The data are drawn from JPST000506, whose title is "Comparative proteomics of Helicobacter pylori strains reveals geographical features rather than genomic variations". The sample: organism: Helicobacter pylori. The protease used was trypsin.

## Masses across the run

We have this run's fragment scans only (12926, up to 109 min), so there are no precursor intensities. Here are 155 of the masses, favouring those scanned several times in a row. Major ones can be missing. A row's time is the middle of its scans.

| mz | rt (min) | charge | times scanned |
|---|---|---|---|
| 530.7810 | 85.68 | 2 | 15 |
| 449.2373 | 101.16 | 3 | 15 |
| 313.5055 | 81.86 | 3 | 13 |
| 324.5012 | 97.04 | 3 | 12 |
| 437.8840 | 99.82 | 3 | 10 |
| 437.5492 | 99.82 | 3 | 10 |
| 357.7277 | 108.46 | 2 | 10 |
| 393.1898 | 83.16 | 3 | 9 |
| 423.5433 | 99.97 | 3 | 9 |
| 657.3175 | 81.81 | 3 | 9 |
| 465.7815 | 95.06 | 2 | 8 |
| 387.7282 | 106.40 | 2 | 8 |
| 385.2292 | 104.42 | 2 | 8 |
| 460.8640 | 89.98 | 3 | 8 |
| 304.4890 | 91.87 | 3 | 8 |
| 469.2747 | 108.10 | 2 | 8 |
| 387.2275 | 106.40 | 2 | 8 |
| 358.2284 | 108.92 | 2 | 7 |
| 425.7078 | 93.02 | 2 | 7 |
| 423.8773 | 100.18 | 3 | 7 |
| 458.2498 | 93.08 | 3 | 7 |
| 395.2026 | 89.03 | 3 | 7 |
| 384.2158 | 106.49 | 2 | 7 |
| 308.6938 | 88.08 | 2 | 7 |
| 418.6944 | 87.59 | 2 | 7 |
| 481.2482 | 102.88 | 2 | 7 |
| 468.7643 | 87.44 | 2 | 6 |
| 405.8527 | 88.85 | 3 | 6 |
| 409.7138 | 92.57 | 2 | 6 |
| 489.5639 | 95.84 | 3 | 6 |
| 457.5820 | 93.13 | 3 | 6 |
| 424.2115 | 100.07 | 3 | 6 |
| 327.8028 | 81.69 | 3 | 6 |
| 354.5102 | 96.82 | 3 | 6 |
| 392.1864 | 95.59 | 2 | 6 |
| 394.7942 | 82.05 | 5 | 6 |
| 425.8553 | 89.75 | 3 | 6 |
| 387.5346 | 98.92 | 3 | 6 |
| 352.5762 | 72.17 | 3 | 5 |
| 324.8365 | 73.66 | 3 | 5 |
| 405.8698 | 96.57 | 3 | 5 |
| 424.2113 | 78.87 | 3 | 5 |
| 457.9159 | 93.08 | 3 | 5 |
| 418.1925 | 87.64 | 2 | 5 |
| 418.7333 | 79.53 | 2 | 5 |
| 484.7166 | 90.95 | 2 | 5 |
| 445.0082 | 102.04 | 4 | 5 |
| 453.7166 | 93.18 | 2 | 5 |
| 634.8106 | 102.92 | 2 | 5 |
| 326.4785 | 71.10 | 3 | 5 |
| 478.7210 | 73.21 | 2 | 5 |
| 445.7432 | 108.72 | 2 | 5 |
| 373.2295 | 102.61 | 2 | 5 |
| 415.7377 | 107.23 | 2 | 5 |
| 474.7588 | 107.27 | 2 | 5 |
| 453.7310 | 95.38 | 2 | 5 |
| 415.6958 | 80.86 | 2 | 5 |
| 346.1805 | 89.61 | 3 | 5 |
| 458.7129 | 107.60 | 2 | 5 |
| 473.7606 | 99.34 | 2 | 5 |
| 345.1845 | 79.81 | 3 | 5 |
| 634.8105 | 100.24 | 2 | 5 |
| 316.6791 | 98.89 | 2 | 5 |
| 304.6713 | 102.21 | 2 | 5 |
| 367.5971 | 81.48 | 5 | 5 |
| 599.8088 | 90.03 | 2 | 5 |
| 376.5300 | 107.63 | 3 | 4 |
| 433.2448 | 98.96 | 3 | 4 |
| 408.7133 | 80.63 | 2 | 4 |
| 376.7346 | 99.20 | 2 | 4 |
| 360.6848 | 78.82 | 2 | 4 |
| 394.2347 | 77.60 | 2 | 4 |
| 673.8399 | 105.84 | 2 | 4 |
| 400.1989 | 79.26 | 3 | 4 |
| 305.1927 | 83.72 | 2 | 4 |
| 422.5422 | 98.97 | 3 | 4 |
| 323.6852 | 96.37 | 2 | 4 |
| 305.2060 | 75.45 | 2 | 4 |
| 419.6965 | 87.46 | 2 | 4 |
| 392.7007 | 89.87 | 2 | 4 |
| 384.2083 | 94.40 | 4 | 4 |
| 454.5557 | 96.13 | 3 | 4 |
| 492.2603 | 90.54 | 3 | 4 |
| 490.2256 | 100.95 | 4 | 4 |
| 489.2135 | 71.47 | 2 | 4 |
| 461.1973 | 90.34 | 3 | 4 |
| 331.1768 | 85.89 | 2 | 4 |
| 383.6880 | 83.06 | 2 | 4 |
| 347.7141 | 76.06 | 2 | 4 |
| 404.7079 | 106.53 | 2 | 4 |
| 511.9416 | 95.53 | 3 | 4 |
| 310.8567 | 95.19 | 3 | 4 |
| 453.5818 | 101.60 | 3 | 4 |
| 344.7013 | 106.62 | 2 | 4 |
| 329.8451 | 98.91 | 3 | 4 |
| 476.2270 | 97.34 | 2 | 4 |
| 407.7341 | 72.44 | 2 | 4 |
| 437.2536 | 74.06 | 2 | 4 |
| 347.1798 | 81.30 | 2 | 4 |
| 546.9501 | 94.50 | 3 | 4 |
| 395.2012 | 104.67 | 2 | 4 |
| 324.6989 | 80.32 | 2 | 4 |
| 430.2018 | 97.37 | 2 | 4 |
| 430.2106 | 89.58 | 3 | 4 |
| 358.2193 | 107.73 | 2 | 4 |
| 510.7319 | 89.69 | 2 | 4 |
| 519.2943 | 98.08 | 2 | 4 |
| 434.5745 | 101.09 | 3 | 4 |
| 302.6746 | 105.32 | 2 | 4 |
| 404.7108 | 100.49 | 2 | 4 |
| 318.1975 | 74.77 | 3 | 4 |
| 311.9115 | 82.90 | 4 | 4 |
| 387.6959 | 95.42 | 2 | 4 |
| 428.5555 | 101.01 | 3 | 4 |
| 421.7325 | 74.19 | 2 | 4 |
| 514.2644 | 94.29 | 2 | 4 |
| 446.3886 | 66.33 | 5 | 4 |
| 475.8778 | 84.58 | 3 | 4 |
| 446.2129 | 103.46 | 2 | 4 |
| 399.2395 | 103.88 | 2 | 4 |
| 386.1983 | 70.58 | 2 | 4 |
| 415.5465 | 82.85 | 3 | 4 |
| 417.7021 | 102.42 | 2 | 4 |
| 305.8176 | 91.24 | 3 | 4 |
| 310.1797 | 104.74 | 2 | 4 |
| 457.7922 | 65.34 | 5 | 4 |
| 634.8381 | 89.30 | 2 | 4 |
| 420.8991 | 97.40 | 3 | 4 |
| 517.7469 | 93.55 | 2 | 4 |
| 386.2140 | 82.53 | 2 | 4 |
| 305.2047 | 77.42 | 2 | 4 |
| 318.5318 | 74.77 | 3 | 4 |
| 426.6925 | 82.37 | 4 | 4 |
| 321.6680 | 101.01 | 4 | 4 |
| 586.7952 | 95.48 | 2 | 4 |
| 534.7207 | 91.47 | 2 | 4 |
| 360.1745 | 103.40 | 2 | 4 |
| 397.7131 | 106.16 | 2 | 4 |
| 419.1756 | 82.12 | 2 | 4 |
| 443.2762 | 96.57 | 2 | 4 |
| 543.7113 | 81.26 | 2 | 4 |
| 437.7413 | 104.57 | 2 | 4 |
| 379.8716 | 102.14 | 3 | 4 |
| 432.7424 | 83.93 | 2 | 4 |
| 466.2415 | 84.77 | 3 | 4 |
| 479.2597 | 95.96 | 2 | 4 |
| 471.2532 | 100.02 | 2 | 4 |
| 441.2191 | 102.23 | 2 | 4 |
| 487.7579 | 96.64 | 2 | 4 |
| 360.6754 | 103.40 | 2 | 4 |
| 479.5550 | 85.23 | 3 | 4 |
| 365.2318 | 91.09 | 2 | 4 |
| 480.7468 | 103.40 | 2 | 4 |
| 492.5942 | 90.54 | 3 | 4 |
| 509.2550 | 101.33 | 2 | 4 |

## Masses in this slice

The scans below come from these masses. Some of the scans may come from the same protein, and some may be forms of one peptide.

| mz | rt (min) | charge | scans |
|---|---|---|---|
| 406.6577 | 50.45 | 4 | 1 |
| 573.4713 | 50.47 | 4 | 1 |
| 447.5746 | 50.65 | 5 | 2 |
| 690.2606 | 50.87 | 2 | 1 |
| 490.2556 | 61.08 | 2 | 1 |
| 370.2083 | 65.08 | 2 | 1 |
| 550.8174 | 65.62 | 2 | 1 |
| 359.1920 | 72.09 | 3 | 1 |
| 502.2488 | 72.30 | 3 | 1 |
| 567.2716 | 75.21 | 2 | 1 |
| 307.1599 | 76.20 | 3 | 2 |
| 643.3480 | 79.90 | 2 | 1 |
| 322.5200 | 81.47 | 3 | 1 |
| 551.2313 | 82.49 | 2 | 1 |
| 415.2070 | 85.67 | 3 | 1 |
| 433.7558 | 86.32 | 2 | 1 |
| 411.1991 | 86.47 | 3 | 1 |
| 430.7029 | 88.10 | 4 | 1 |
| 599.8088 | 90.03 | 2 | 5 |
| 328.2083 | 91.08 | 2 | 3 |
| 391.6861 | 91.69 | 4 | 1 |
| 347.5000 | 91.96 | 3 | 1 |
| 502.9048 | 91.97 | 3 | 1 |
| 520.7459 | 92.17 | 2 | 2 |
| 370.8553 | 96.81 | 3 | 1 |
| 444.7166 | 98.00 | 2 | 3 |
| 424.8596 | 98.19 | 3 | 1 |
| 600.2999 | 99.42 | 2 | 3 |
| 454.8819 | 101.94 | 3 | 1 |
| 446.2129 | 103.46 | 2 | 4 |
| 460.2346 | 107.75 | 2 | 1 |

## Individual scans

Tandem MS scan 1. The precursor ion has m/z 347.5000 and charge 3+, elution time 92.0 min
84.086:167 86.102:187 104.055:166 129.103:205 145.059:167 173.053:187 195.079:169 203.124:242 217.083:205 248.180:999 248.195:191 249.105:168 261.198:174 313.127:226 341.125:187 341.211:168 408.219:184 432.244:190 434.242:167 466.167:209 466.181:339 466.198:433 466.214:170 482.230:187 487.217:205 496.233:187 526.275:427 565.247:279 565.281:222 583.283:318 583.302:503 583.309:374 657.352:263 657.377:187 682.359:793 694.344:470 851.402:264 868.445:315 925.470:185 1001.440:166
Suggested sequence: DGWVGHNQK 98%
Source protein: Type I restriction enzyme endonuclease subunit (DD776_00015, A0A496JFZ8)
Peak identities: y(4) at 526.275, y(5) at 583.302, y(6) at 682.359, y(7) at 868.445, y(8) at 925.470, b(2) at 173.053, y(1)-H2O at 129.103, y(7)-NH3 at 851.402, b(3)-H2O at 341.125, a(2) at 145.059

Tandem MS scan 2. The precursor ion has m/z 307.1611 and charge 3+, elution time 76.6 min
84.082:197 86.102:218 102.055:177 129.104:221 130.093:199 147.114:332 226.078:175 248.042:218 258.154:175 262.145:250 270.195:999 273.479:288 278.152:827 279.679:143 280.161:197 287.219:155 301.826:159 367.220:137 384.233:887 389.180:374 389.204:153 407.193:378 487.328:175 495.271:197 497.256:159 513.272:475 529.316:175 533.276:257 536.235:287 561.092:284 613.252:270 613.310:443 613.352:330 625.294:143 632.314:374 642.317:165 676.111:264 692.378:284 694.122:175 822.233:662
Suggested sequence: RLNEEMK 90%
Source protein: Flagellar protein FlaG (AA977_03500, A0A1A9HE81)
Peak identities: y(1) at 147.114, y(2) at 278.152, y(3) at 407.193, y(4) at 536.235, b(3) at 384.233, b(4) at 513.272, b(5) at 642.317, y(3)-H2O at 389.180, b(5)-NH3 at 625.294, immonium E at 102.055

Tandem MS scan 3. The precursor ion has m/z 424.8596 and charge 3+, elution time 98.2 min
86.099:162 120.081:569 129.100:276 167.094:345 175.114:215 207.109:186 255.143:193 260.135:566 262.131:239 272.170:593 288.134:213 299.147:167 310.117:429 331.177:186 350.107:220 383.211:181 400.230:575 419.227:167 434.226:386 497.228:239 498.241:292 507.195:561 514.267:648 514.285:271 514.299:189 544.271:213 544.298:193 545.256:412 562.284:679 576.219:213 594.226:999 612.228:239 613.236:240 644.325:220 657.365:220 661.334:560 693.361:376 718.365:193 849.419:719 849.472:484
Suggested sequence: H[Carbamidomethyl]DGGTSFNQPR 45% or [Carbamidomethyl]-HDGGTSFNQPR 15% or HD[Carbamidomethyl]GGTSFNQPR 10%
Source protein: Heme transporter BhuA (bhuA_1, A0AAD1DAA1), if the peptide is right
Peak identities under the best match: y(2) at 272.170, y(3) at 400.230, y(4) at 514.267, y(5) at 661.334, y(5)++ at 331.177, y(7) at 849.419, b(2) at 310.117, b(6) at 612.228, y(2)-NH3 at 255.143, y(3)-NH3 at 383.211, y(5)-NH3 at 644.325, b(5)-H2O at 507.195, b(6)-H2O at 594.226, a(1) at 167.094, immonium F at 120.081

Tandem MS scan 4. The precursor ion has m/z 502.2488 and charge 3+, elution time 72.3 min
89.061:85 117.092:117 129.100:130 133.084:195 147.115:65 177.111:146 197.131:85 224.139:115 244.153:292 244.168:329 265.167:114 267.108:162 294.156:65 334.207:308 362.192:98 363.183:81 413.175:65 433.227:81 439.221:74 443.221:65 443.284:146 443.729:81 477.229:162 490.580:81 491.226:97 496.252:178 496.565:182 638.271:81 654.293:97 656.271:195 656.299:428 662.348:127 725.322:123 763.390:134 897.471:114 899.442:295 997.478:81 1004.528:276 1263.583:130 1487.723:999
Suggested sequence: QLHEYATK[Carbamidomethyl]NTDK 90%
Source protein: DUF1104 domain-containing protein (F7218_05370, A0A7K1P0Q4)
Peak identities: y(1) at 147.115, y(3) at 363.183, y(4) at 477.229, y(5) at 662.348, y(6) at 763.390, y(8) at 997.478, y(10) at 1263.583, y(1)-H2O at 129.100, b(2)-H2O at 224.139, b(4)-NH3 at 491.226, b(5)-NH3 at 654.293, b(6)-NH3 at 725.322, p-H2O+++ at 496.252, p-NH3+++ at 496.565

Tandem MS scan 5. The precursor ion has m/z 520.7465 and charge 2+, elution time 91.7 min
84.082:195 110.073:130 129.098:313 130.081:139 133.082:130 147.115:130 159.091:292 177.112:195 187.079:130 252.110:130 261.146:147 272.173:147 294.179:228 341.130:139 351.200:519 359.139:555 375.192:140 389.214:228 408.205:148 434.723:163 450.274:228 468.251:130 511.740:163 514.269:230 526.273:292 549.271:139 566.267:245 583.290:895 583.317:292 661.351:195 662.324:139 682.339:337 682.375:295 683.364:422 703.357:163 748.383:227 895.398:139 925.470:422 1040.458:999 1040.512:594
Same neutral mass as scan 1, in a different charge state and at about the same time. Recurring here: scan 1's y(4), y(5), y(6) and y(8).
Suggested sequence: DGWVGHNQK 99%
Source protein: Type I restriction enzyme endonuclease subunit (DD776_00015, A0A496JFZ8)
Peak identities: y(1) at 147.115, y(3) at 389.214, y(4) at 526.273, y(5) at 583.290, y(6) at 682.375, y(7)++ at 434.723, y(8) at 925.470, b(3) at 359.139, y(5)-NH3 at 566.267, b(3)-H2O at 341.130, p-H2O++ at 511.740, immonium K-NH3 at 84.082, immonium H at 110.073, immonium W at 159.091

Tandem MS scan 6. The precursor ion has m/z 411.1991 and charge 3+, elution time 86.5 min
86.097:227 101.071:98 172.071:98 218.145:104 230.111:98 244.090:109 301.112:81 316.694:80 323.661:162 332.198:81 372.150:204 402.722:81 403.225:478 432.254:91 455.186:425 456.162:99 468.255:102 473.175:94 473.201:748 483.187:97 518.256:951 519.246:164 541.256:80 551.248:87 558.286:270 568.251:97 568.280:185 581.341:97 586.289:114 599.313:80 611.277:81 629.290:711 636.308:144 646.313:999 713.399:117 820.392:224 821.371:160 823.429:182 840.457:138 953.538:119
Suggested sequence: NEQTLQDANAK 99%
Source protein: a variant or close relative of C4-type zinc ribbon domain-containing protein (HGK51_04675, A0ABD7CCL2)
Peak identities: y(3) at 332.198, y(4) at 403.225, y(5) at 518.256, y(6) at 646.313, y(6)++ at 323.661, b(2) at 244.090, b(3) at 372.150, b(4) at 473.201, b(5) at 586.289, y(6)-NH3 at 629.290, b(4)-H2O at 455.186, b(5)-H2O at 568.280, a(5) at 558.286, int(QT) at 230.111, int(DAN) at 301.112, immonium L/I at 86.097, immonium Q at 101.071

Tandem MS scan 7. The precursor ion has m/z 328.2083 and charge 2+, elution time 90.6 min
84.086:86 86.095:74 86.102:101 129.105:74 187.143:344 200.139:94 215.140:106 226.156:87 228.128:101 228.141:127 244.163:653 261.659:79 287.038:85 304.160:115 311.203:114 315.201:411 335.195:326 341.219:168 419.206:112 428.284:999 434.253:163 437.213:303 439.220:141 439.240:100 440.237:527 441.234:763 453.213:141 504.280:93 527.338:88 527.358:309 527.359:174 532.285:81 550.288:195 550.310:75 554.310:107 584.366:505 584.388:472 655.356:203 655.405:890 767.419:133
Suggested sequence: AGVLAPK 99%
Source protein: site-specific DNA-methyltransferase (adenine-specific) (RGC53_03570, A0AAW8XEW8)
Peak identities: y(2) at 244.163, y(3) at 315.201, y(4) at 428.284, y(5) at 527.358, y(6) at 584.366, b(4) at 341.219, a(3) at 200.139, immonium L/I at 86.095

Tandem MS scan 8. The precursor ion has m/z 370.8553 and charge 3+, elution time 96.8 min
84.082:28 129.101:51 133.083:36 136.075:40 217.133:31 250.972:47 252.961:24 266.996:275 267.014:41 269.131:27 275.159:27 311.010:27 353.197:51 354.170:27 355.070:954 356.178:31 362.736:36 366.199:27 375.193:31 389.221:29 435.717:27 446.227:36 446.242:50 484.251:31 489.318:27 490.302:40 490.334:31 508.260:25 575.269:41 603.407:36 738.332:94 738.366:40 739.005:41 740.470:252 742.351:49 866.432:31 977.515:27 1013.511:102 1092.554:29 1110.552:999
Suggested sequence: PFKYEGNQK 90%
Source protein: Cell division protein FtsZ (ftsZ, P56097)
Peak identities: y(3) at 389.221, y(4) at 446.242, y(5) at 575.269, y(6) at 738.332, y(7) at 866.432, y(8) at 1013.511, y(1)-H2O at 129.101, a(2) at 217.133, p at 1110.552, immonium K-NH3 at 84.082, immonium Y at 136.075

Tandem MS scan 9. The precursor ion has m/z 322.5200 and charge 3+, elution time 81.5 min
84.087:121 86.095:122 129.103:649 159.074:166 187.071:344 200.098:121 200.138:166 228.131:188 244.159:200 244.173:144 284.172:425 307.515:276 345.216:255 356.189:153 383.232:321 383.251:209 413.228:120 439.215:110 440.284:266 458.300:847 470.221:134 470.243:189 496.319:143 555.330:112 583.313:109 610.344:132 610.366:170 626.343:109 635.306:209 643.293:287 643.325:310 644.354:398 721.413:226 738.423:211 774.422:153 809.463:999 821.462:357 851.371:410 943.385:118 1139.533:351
Suggested sequence: [Carbamidomethyl]-VAQNIVHK 85%
Source protein: Tumor necrosis factor alpha-inducing protein (AM496_06405, A0A0B2EQW6)
Peak identities: y(2) at 284.172, y(4) at 496.319, y(5) at 610.366, y(6) at 738.423, y(7) at 809.463, b(2) at 228.131, b(3) at 356.189, b(4) at 470.243, b(5) at 583.313, y(6)-NH3 at 721.413, a(1) at 129.103, a(2) at 200.138, immonium L/I at 86.095

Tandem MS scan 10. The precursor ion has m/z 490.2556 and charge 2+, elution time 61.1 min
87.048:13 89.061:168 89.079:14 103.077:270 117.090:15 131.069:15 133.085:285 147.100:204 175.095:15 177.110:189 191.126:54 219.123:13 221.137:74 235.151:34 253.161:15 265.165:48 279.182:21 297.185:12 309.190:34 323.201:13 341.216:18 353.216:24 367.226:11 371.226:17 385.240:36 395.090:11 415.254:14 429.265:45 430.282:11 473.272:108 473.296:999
Suggested sequence: PHDFAHKK 45%
Source protein: Heme oxygenase HugZ (hugZ, O25087) (or a close relative), if the peptide is right
Peak identities: -

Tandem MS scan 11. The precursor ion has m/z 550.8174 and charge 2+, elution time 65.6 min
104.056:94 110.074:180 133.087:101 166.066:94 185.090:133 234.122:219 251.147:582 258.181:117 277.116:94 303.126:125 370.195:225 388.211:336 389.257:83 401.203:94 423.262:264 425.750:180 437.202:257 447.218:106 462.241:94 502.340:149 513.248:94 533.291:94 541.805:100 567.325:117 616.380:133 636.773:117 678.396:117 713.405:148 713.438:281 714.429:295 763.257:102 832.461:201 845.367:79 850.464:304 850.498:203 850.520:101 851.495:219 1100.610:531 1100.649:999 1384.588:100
Suggested sequence: IHHPNLNKK 99%
Source protein: Peptide ABC transporter ATP-binding protein (BIZ48_00915, A0A1Q9JBD3)
Peak identities: y(3) at 389.257, y(4) at 502.340, y(5) at 616.380, y(6) at 713.438, y(7) at 850.498, y(7)++ at 425.750, b(2) at 251.147, b(3) at 388.211, y(2)-NH3 at 258.181, b(3)-H2O at 370.195, p-H2O++ at 541.805, int(PNLNK) at 567.325, immonium H at 110.074, y(7) M+1 at 851.495

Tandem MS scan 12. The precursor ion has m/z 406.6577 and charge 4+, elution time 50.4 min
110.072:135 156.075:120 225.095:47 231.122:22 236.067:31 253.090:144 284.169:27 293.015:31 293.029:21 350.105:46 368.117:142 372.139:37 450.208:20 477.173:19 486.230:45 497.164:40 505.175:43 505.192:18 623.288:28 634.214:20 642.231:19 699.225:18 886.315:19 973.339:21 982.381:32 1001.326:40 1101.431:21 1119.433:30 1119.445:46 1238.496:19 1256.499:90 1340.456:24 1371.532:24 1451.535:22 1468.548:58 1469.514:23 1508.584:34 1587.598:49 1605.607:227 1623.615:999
Suggested sequence: DHDHHDEDHSDKH 99%
Source protein: DUF1104 domain-containing protein (F7218_05370, A0A7K1P0Q4)
Peak identities: y(1) at 156.075, y(2) at 284.169, y(4) at 486.230, y(5) at 623.288, y(8) at 982.381, y(9) at 1119.445, y(10) at 1256.499, y(11) at 1371.532, y(12) at 1508.584, b(2) at 253.090, b(3) at 368.117, b(4) at 505.175, b(5) at 642.231, b(7) at 886.315, b(8) at 1001.326, b(11) at 1340.456, b(12) at 1468.548, y(9)-H2O at 1101.431, y(10)-H2O at 1238.496, b(3)-H2O at 350.105, b(12)-NH3 at 1451.535, a(2) at 225.095, a(8) at 973.339, p at 1623.615, int(HDED) at 497.164, immonium H at 110.072

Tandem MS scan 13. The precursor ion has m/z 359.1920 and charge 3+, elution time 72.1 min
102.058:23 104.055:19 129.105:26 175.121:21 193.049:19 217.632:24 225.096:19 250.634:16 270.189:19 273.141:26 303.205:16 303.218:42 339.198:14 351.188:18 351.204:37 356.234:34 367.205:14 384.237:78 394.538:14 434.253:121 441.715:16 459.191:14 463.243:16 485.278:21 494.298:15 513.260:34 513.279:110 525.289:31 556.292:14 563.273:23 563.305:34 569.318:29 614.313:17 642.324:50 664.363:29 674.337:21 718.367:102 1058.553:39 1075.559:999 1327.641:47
Compared with scan 2, this peptide measures about 156.09 Da heavier. Shared peaks include scan 2's b(3), b(4) and b(5). Shifted by that mass: that scan's y(2) to 434.253 (y(3) here).
Suggested sequence: RLNEEMKR 99%
Source protein: Flagellar protein FlaG (AA977_03500, A0A1A9HE81)
Peak identities: y(1) at 175.121, y(2) at 303.218, y(3) at 434.253, y(3)++ at 217.632, y(4) at 563.305, b(2) at 270.189, b(3) at 384.237, b(4) at 513.279, b(5) at 642.324, y(5)-H2O at 674.337, b(3)-NH3 at 367.205, a(3) at 356.234, immonium M at 104.055

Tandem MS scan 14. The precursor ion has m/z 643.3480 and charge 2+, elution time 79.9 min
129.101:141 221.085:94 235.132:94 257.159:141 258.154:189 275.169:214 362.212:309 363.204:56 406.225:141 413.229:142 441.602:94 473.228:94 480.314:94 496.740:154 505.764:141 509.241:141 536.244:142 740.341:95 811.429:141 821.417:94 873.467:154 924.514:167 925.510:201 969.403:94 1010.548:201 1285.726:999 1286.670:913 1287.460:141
Suggested sequence: KFHNQGVISQK 99%
Source protein: Outer membrane protein (EC574_04840, A0A438ZIQ3)
Peak identities: y(2) at 275.169, y(8) at 873.467, y(9) at 1010.548, y(9)++ at 505.764, b(3) at 413.229, b(7) at 811.429, b(8) at 924.514, y(1)-H2O at 129.101, y(2)-H2O at 257.159

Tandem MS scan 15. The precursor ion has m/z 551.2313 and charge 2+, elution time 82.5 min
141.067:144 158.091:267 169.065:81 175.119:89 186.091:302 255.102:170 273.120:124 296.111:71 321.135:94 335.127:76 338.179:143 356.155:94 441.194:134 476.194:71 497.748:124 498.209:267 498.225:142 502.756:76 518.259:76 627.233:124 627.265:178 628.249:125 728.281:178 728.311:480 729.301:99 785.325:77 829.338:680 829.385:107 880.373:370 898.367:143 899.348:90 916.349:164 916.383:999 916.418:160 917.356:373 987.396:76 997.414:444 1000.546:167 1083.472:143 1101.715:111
Suggested sequence: NASTTEC[Carbamidomethyl]YR 99%
Source protein: Cell division protein FtsZ (ftsZ, P56097)
Peak identities: y(1) at 175.119, y(2) at 338.179, y(3) at 498.209, y(4) at 627.265, y(5) at 728.311, y(6) at 829.338, y(7) at 916.383, b(2) at 186.091, b(3) at 273.120, y(7)-H2O at 898.367, y(7)-NH3 at 899.348, b(4)-H2O at 356.155, a(2) at 158.091

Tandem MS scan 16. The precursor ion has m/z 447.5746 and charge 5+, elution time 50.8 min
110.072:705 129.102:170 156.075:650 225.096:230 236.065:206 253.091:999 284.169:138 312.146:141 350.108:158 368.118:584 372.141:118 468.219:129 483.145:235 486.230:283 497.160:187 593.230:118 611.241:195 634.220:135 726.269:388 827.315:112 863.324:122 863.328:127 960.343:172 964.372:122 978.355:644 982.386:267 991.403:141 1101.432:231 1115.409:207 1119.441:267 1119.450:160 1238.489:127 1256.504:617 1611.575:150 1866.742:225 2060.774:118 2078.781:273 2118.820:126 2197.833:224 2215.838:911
Relative to scan 12, this peptide measures about 610.23 Da heavier. Shared peaks include that scan's b(2), b(3), y(1), y(2), y(4), y(8), y(9) and y(10). Shifted by that mass: scan 12's b(4) to 1115.409 (b(9) here), b(8) to 1611.575 (b(13) here), b(12) to 2078.781 (b(17) here), y(12) to 2118.820 (y(17) here).
Suggested sequence: DHDDKDHDHHDEDHSDKH 99%
Source protein: DUF1104 domain-containing protein (F7218_05370, A0A7K1P0Q4)
Peak identities: y(1) at 156.075, y(2) at 284.169, y(4) at 486.230, y(5)++ at 312.146, y(8) at 982.386, y(9) at 1119.441, y(10) at 1256.504, y(15) at 1866.742, y(17) at 2118.820, b(2) at 253.091, b(3) at 368.118, b(4) at 483.145, b(5) at 611.241, b(6) at 726.269, b(7) at 863.328, b(8) at 978.355, b(9) at 1115.409, b(13) at 1611.575, b(17) at 2078.781, y(4)-H2O at 468.219, y(8)-H2O at 964.372, y(9)-H2O at 1101.432, y(10)-H2O at 1238.489, b(3)-H2O at 350.108, b(5)-H2O at 593.230, b(8)-H2O at 960.343, b(17)-H2O at 2060.774, a(2) at 225.096, int(HDED) at 497.160, immonium H at 110.072

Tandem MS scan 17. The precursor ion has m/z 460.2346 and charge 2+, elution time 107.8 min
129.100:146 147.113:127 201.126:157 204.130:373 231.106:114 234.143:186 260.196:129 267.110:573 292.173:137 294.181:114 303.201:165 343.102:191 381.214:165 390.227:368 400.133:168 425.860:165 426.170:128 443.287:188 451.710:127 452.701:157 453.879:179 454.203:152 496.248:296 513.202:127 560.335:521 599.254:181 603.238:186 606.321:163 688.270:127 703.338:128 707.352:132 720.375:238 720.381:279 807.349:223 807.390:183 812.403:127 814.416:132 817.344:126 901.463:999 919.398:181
Suggested sequence: QAC[Carbamidomethyl]GLSVGK 99%
Source protein: Single-stranded-DNA-specific exonuclease RecJ (AA973_01660, A0A1A9H7Z8)
Peak identities: y(1) at 147.113, y(2) at 204.130, y(3) at 303.201, y(4) at 390.227, y(6) at 560.335, y(7) at 720.375, y(1)-H2O at 129.100, y(7)-NH3 at 703.338, b(3)-NH3 at 343.102, b(4)-NH3 at 400.133, b(5)-NH3 at 513.202, b(6)-H2O at 599.254

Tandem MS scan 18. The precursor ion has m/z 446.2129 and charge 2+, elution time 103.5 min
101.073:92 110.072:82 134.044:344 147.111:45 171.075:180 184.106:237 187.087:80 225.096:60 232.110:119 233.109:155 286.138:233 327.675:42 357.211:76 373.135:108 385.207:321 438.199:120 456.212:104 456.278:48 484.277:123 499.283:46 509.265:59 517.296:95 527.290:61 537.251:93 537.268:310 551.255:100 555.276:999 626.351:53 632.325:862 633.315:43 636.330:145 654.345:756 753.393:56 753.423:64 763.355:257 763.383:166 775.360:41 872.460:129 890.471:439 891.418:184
Suggested sequence: QMDIEQK 90%
Source protein: Dephospho-CoA kinase (coaE, O25502)
Peak identities: y(1) at 147.111, y(4) at 517.296, y(5) at 632.325, y(6) at 763.355, y(4)-H2O at 499.283, a(2) at 232.110, p at 891.418

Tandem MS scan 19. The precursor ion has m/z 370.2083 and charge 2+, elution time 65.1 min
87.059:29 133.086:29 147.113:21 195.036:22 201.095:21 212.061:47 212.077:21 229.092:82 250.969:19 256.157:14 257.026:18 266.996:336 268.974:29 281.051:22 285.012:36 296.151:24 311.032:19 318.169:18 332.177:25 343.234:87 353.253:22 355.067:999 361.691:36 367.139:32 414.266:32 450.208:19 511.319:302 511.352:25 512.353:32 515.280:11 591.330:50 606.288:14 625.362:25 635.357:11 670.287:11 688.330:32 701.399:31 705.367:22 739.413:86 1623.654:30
Suggested sequence: NNPAPVK 90%
Source protein: Cell division protein FtsZ (ftsZ, P56097)
Peak identities: y(1) at 147.113, y(3) at 343.234, y(4) at 414.266, y(5) at 511.319, y(6) at 625.362, b(2) at 229.092, a(2) at 201.095, p-NH3++ at 361.691

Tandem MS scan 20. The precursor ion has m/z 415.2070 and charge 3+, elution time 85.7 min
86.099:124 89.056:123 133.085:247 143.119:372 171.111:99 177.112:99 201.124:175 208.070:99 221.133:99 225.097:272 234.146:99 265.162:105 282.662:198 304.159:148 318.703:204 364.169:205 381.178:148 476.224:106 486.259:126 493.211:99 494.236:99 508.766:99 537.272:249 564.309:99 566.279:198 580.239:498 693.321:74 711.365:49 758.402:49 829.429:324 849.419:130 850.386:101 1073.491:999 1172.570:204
Suggested sequence: AVSHK[Formyl]ISEGC[Carbamidomethyl]K 80% or AVS[Formyl]HKISEGC[Carbamidomethyl]K 10%
Source protein: Co-chaperonin GroES (groES, P0A0R3)
Peak identities under the best match: y(3) at 364.169, y(4) at 493.211, y(5) at 580.239, y(6) at 693.321, y(7) at 849.419, y(9) at 1073.491, y(10) at 1172.570, b(2) at 171.111, a(2) at 143.119, int(IS) at 201.124, int(SH) at 225.097, int(K[Formyl]ISE) at 486.259

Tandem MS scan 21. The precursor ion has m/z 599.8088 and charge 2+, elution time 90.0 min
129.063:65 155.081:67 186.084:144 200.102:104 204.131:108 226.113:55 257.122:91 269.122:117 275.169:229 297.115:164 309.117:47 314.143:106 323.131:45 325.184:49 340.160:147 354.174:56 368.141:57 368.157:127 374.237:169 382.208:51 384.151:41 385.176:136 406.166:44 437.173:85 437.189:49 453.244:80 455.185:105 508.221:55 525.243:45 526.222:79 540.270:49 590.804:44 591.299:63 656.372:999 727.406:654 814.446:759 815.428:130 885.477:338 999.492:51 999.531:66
Suggested sequence: GAANASAGPGAVAGK 99%
Source protein: Heme transporter BhuA (bhuA_1, A0AAD1DAA1)
Peak identities: y(2) at 204.131, y(3) at 275.169, y(4) at 374.237, y(8) at 656.372, y(9) at 727.406, y(10) at 814.446, y(11) at 885.477, y(12) at 999.531, b(2) at 129.063, b(3) at 200.102, b(4) at 314.143, b(5) at 385.176, b(4)-NH3 at 297.115, b(5)-NH3 at 368.157, b(6)-NH3 at 455.185, b(7)-H2O at 525.243, b(7)-NH3 at 526.222, p-H2O++ at 590.804, p-NH3++ at 591.299, int(GP) at 155.081, int(AN) at 186.084, int(AAN) at 257.122, int(PGAV) at 325.184, int(PGAVAG) at 453.244

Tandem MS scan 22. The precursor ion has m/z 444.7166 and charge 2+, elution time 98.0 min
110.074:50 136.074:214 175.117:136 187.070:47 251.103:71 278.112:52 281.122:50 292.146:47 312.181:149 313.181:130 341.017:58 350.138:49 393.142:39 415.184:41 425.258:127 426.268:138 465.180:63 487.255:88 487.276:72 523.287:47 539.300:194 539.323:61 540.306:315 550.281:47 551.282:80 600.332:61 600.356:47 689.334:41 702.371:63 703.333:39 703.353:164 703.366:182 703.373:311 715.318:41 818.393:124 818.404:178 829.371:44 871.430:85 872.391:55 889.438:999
Suggested sequence: ADYNIHR 99%
Source protein: a variant or close relative of Heme transporter BhuA (bhuA_1, A0AAD1DAA1)
Peak identities: y(1) at 175.117, y(3) at 425.258, y(4) at 539.300, b(2) at 187.070, immonium Y at 136.074

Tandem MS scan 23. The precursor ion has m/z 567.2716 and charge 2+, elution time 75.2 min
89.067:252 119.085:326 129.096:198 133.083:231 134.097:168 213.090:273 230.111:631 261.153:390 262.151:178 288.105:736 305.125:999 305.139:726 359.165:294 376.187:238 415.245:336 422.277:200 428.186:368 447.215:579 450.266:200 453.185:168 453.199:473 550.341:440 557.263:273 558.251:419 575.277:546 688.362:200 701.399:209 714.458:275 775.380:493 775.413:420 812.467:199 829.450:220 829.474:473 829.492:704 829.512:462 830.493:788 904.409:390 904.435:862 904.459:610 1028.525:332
Suggested sequence: TQESIQADNK 99%
Source protein: Methyl-accepting chemotaxis protein (TlpA) (A0A6F8EBP9)
Peak identities: y(2) at 261.153, y(3) at 376.187, y(4) at 447.215, y(5) at 575.277, y(6) at 688.362, y(7) at 775.380, y(8) at 904.435, b(2) at 230.111, y(5)-H2O at 557.263, y(5)-NH3 at 558.251, b(2)-NH3 at 213.090, b(4)-H2O at 428.186

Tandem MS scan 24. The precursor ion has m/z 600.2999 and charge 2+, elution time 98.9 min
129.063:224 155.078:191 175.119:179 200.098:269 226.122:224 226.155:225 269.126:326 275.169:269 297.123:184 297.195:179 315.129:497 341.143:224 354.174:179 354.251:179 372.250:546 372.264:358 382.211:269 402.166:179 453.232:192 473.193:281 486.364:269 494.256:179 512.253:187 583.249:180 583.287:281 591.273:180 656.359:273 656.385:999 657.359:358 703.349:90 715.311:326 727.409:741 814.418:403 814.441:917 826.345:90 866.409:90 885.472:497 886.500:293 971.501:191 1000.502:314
Relative to scan 21, this peptide measures about 0.98 Da heavier. The peaks in common include that scan's y(3), y(9), y(10) and y(11). Shifted by that mass: scan 21's b(4) to 315.129, y(12) to 1000.502.
Suggested sequence: GAAN[Deamidated]ASAGPGAVAGK 90%
Source protein: Heme transporter BhuA (bhuA_1, A0AAD1DAA1)
Peak identities: y(3) at 275.169, y(9) at 727.409, y(10) at 814.441, y(11) at 885.472, y(12) at 1000.502, b(4) at 315.129, b(6) at 473.193, b(4)-H2O at 297.123, b(8)-H2O at 583.249

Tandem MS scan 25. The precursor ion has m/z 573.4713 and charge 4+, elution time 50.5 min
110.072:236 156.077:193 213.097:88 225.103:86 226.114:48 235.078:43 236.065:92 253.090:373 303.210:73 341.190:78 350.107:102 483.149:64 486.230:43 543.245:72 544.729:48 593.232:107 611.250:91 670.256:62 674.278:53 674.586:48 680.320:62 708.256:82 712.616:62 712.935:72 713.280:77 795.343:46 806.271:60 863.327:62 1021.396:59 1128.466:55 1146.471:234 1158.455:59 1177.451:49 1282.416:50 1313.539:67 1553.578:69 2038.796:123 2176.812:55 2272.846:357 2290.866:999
Suggested sequence: DHDDKDHDHHDEDHSDK[Carbamidomethyl]H 35% or DHDDKDHDHHDEDH[Carbamidomethyl]SDKH 30% or DHDDKDHDHHDEDHSDKH[Carbamidomethyl] 5%
Source protein: DUF1104 domain-containing protein (F7218_05370, A0A7K1P0Q4), if the peptide is right
Peak identities under the best match: y(1) at 156.077, y(2) at 341.190, y(4) at 543.245, y(5) at 680.320, y(6) at 795.343, y(10) at 1313.539, y(16) at 2038.796, b(2) at 253.090, b(4) at 483.149, b(5) at 611.250, b(7) at 863.327, b(17)+++ at 712.616, y(8)-H2O at 1021.396, y(9)-H2O at 1158.455, b(3)-H2O at 350.107, b(5)-H2O at 593.232, b(6)-H2O at 708.256, a(2) at 225.103, immonium H at 110.072

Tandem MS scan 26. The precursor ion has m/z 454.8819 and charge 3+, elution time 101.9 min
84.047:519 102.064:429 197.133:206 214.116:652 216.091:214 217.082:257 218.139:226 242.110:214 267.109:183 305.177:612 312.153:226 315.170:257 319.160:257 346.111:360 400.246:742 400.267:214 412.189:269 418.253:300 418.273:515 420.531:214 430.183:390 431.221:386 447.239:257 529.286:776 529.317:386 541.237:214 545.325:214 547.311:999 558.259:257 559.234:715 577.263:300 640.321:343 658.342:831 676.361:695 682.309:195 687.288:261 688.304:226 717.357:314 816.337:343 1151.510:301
Suggested sequence: VNTDEQEELSAK 99%
Source protein: Thioredoxin (trxA, P66928)
Peak identities: y(3) at 305.177, y(4) at 418.273, y(5) at 547.311, y(6) at 676.361, b(2) at 214.116, b(3) at 315.170, b(5) at 559.234, b(6) at 687.288, b(7) at 816.337, y(6)-H2O at 658.342, b(4)-H2O at 412.189, int(TD) at 217.082

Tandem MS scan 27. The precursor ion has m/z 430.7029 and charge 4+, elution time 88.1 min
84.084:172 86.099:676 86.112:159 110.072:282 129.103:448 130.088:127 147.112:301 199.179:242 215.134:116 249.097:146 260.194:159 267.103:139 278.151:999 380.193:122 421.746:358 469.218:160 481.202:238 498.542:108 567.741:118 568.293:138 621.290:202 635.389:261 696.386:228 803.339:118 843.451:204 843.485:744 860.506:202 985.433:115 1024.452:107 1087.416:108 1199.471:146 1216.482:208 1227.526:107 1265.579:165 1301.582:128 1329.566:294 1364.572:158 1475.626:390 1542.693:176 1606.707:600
Suggested sequence: IIEHM[Oxidation]NAHHVEDMK 98%
Source protein: Heme oxygenase HugZ (hugZ, O25087)
Peak identities: y(1) at 147.112, y(2) at 278.151, y(5) at 621.290, y(10) at 1227.526, y(11) at 1364.572, y(12)+++ at 498.542, y(13) at 1606.707, y(1)-H2O at 129.103, y(1)-NH3 at 130.088, y(12)-H2O at 1475.626, y(13)-CH4SO at 1542.693, a(2) at 199.179, int(IEH) at 380.193, int(HVED) at 481.202, immonium L/I at 86.099, immonium H at 110.072

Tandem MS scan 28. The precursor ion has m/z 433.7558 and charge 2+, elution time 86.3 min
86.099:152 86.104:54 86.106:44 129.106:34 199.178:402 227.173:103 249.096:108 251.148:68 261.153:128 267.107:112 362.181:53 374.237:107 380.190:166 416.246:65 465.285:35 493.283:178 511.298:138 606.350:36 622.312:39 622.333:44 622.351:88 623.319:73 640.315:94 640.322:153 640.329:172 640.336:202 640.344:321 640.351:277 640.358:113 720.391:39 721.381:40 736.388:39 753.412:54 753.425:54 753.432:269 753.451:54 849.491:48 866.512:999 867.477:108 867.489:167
Suggested sequence: IIEHINK 99%
Source protein: Peptidoglycan deacetylase (pgdA, O25080)
Peak identities: y(2) at 261.153, y(3) at 374.237, y(4) at 511.298, y(5) at 640.344, y(6) at 753.425, b(2) at 227.173, b(4) at 493.283, b(5) at 606.350, b(6) at 720.391, y(5)-H2O at 622.333, y(5)-NH3 at 623.319, y(6)-NH3 at 736.388, a(2) at 199.178, int(IEH-H2O) at 362.181, int(IEH) at 380.190, immonium L/I at 86.099

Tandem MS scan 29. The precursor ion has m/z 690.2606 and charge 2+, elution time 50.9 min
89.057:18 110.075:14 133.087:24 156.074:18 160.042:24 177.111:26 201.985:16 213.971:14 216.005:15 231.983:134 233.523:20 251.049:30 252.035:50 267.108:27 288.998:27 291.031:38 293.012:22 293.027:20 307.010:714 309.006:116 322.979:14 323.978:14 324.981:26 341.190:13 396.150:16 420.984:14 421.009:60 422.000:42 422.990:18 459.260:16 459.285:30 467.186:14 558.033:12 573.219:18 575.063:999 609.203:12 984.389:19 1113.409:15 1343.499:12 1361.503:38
Suggested sequence: EHEAC[Carbamidomethyl]C[Carbamidomethyl]HDH[Carbamidomethyl]K 35%
Source protein: Co-chaperonin GroES (groES, P0A0R3), if the peptide is right
Peak identities: y(2) at 341.190, y(7) at 984.389, y(8) at 1113.409, b(2) at 267.108, b(3) at 396.150, b(4) at 467.186, b(5)-H2O at 609.203

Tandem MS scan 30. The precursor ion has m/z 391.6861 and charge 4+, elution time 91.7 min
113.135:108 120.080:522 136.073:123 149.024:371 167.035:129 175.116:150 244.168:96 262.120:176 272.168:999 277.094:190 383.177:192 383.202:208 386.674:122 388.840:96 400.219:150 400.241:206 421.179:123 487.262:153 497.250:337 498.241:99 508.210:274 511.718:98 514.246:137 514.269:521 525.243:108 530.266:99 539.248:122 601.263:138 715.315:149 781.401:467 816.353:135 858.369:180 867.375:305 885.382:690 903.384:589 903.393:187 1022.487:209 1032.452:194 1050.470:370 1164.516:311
Suggested sequence: [Carbamidomethyl]-YKHDGGTSFNQPR 60% or YKH[Carbamidomethyl]DGGTSFNQPR 10%
Source protein: Heme transporter BhuA (bhuA_1, A0AAD1DAA1), if the peptide is right
Peak identities under the best match: y(1) at 175.116, y(2) at 272.168, y(4) at 514.269, b(4) at 601.263, b(6) at 715.315, b(7) at 816.353, b(8) at 903.393, b(9) at 1050.470, b(10) at 1164.516, b(10)+++ at 388.840, y(3)-NH3 at 383.202, y(4)-NH3 at 497.250, b(8)-H2O at 885.382, b(9)-H2O at 1032.452, immonium F at 120.080, immonium Y at 136.073

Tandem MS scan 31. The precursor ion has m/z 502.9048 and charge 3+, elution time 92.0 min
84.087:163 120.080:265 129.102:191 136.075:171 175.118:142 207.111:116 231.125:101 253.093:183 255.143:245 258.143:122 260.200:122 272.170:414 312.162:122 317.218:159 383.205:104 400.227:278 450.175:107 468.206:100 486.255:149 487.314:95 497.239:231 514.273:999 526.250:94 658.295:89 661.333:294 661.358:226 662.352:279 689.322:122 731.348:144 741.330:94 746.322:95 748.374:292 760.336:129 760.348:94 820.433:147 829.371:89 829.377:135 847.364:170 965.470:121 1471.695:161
Suggested sequence: YKHDGGTSFNQPR 98%
Source protein: Heme transporter BhuA (bhuA_1, A0AAD1DAA1)
Peak identities: y(1) at 175.118, y(2) at 272.170, y(3) at 400.227, y(4) at 514.273, y(5) at 661.333, y(6) at 748.374, b(6) at 658.295, y(2)-NH3 at 255.143, y(3)-NH3 at 383.205, y(6)-NH3 at 731.348, b(4)-H2O at 526.250, b(7)-H2O at 741.330, p-NH3+++ at 497.239, int(HD) at 253.093, immonium F at 120.080, immonium Y at 136.075

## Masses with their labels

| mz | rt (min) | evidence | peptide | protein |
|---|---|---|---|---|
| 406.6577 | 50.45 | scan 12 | DHDHHDEDHSDKH | DUF1104 domain-containing protein (A0A7K1P0Q4) |
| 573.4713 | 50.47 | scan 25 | DHDDKDHDHHDEDHSDK[Carbamidomethyl]H (only a guess) | DUF1104 domain-containing protein (A0A7K1P0Q4), if the peptide is right |
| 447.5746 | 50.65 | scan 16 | DHDDKDHDHHDEDHSDKH | DUF1104 domain-containing protein (A0A7K1P0Q4) |
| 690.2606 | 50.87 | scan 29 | EHEAC[Carbamidomethyl]C[Carbamidomethyl]HDH[Carbamidomethyl]K (only a guess) | groES, if the peptide is right |
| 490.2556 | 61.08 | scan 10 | PHDFAHKK (only a guess) | hugZ (or a close relative), if the peptide is right |
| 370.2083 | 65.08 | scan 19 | NNPAPVK | ftsZ |
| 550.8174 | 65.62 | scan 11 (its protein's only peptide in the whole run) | IHHPNLNKK | Peptide ABC transporter ATP-binding protein (A0A1Q9JBD3) (rests on one peptide) |
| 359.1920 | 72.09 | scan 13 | RLNEEMKR | Flagellar protein FlaG (A0A1A9HE81) |
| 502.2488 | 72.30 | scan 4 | QLHEYATK[Carbamidomethyl]NTDK | DUF1104 domain-containing protein (A0A7K1P0Q4) |
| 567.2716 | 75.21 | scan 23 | TQESIQADNK | Methyl-accepting chemotaxis protein (TlpA) (A0A6F8EBP9) |
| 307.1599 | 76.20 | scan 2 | RLNEEMK | Flagellar protein FlaG (A0A1A9HE81) |
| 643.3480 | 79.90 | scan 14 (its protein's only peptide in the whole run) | KFHNQGVISQK | Outer membrane protein (A0A438ZIQ3) (rests on one peptide) |
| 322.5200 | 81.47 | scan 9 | [Carbamidomethyl]-VAQNIVHK | Tumor necrosis factor alpha-inducing protein (A0A0B2EQW6) |
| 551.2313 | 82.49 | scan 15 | NASTTEC[Carbamidomethyl]YR | ftsZ |
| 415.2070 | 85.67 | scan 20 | AVSHK[Formyl]ISEGC[Carbamidomethyl]K (site uncertain) | groES |
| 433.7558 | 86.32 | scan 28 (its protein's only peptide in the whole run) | IIEHINK | pgdA (rests on one peptide) |
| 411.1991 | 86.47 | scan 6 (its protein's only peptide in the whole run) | NEQTLQDANAK | a variant or close relative of C4-type zinc ribbon domain-containing protein (A0ABD7CCL2) (rests on one peptide) |
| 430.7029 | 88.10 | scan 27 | IIEHM[Oxidation]NAHHVEDMK | hugZ |
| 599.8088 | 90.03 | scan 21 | GAANASAGPGAVAGK | Heme transporter BhuA (A0AAD1DAA1) |
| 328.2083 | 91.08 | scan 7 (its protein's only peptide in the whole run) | AGVLAPK | site-specific DNA-methyltransferase (adenine-specific) (A0AAW8XEW8) (rests on one peptide) |
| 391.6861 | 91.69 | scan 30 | [Carbamidomethyl]-YKHDGGTSFNQPR (uncertain) | Heme transporter BhuA (A0AAD1DAA1), if the peptide is right |
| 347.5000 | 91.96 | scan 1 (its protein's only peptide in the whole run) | DGWVGHNQK | Type I restriction enzyme endonuclease subunit (A0A496JFZ8) (rests on one peptide) |
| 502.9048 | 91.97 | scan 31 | YKHDGGTSFNQPR | Heme transporter BhuA (A0AAD1DAA1) |
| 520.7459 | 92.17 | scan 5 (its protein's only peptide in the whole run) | DGWVGHNQK | Type I restriction enzyme endonuclease subunit (A0A496JFZ8) (rests on one peptide) |
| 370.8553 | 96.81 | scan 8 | PFKYEGNQK | ftsZ |
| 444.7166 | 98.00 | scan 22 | ADYNIHR | a variant or close relative of Heme transporter BhuA (A0AAD1DAA1) |
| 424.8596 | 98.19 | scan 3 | H[Carbamidomethyl]DGGTSFNQPR (only a guess) | Heme transporter BhuA (A0AAD1DAA1), if the peptide is right |
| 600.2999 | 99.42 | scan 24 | GAAN[Deamidated]ASAGPGAVAGK | Heme transporter BhuA (A0AAD1DAA1) |
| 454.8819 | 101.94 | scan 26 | VNTDEQEELSAK | trxA |
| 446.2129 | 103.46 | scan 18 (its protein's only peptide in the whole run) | QMDIEQK | coaE (rests on one peptide) |
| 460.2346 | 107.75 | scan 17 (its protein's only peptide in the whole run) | QAC[Carbamidomethyl]GLSVGK | Single-stranded-DNA-specific exonuclease RecJ (A0A1A9H7Z8) (rests on one peptide) |

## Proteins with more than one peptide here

- Scans 2 and 13: 2 peptides of Flagellar protein FlaG (AA977_03500, A0A1A9HE81). These scans cover residues 62-69 of its 125 residues.
- Scans 4, 12 and 16: 3 peptides of DUF1104 domain-containing protein (F7218_05370, A0A7K1P0Q4). These scans cover residues 68-79 and 139-156 of its 156 residues. Scan 25 may belong here too.
- Scans 8, 15 and 19: 3 peptides of Cell division protein FtsZ (ftsZ, P56097). These scans cover residues 69-75, 152-160 and 193-201 of its 385 residues.
- Scans 21, 22, 24 and 31: 3 peptides of Heme transporter BhuA (bhuA_1, A0AAD1DAA1) or of its close relatives. Scans 3 and 30 may belong here too.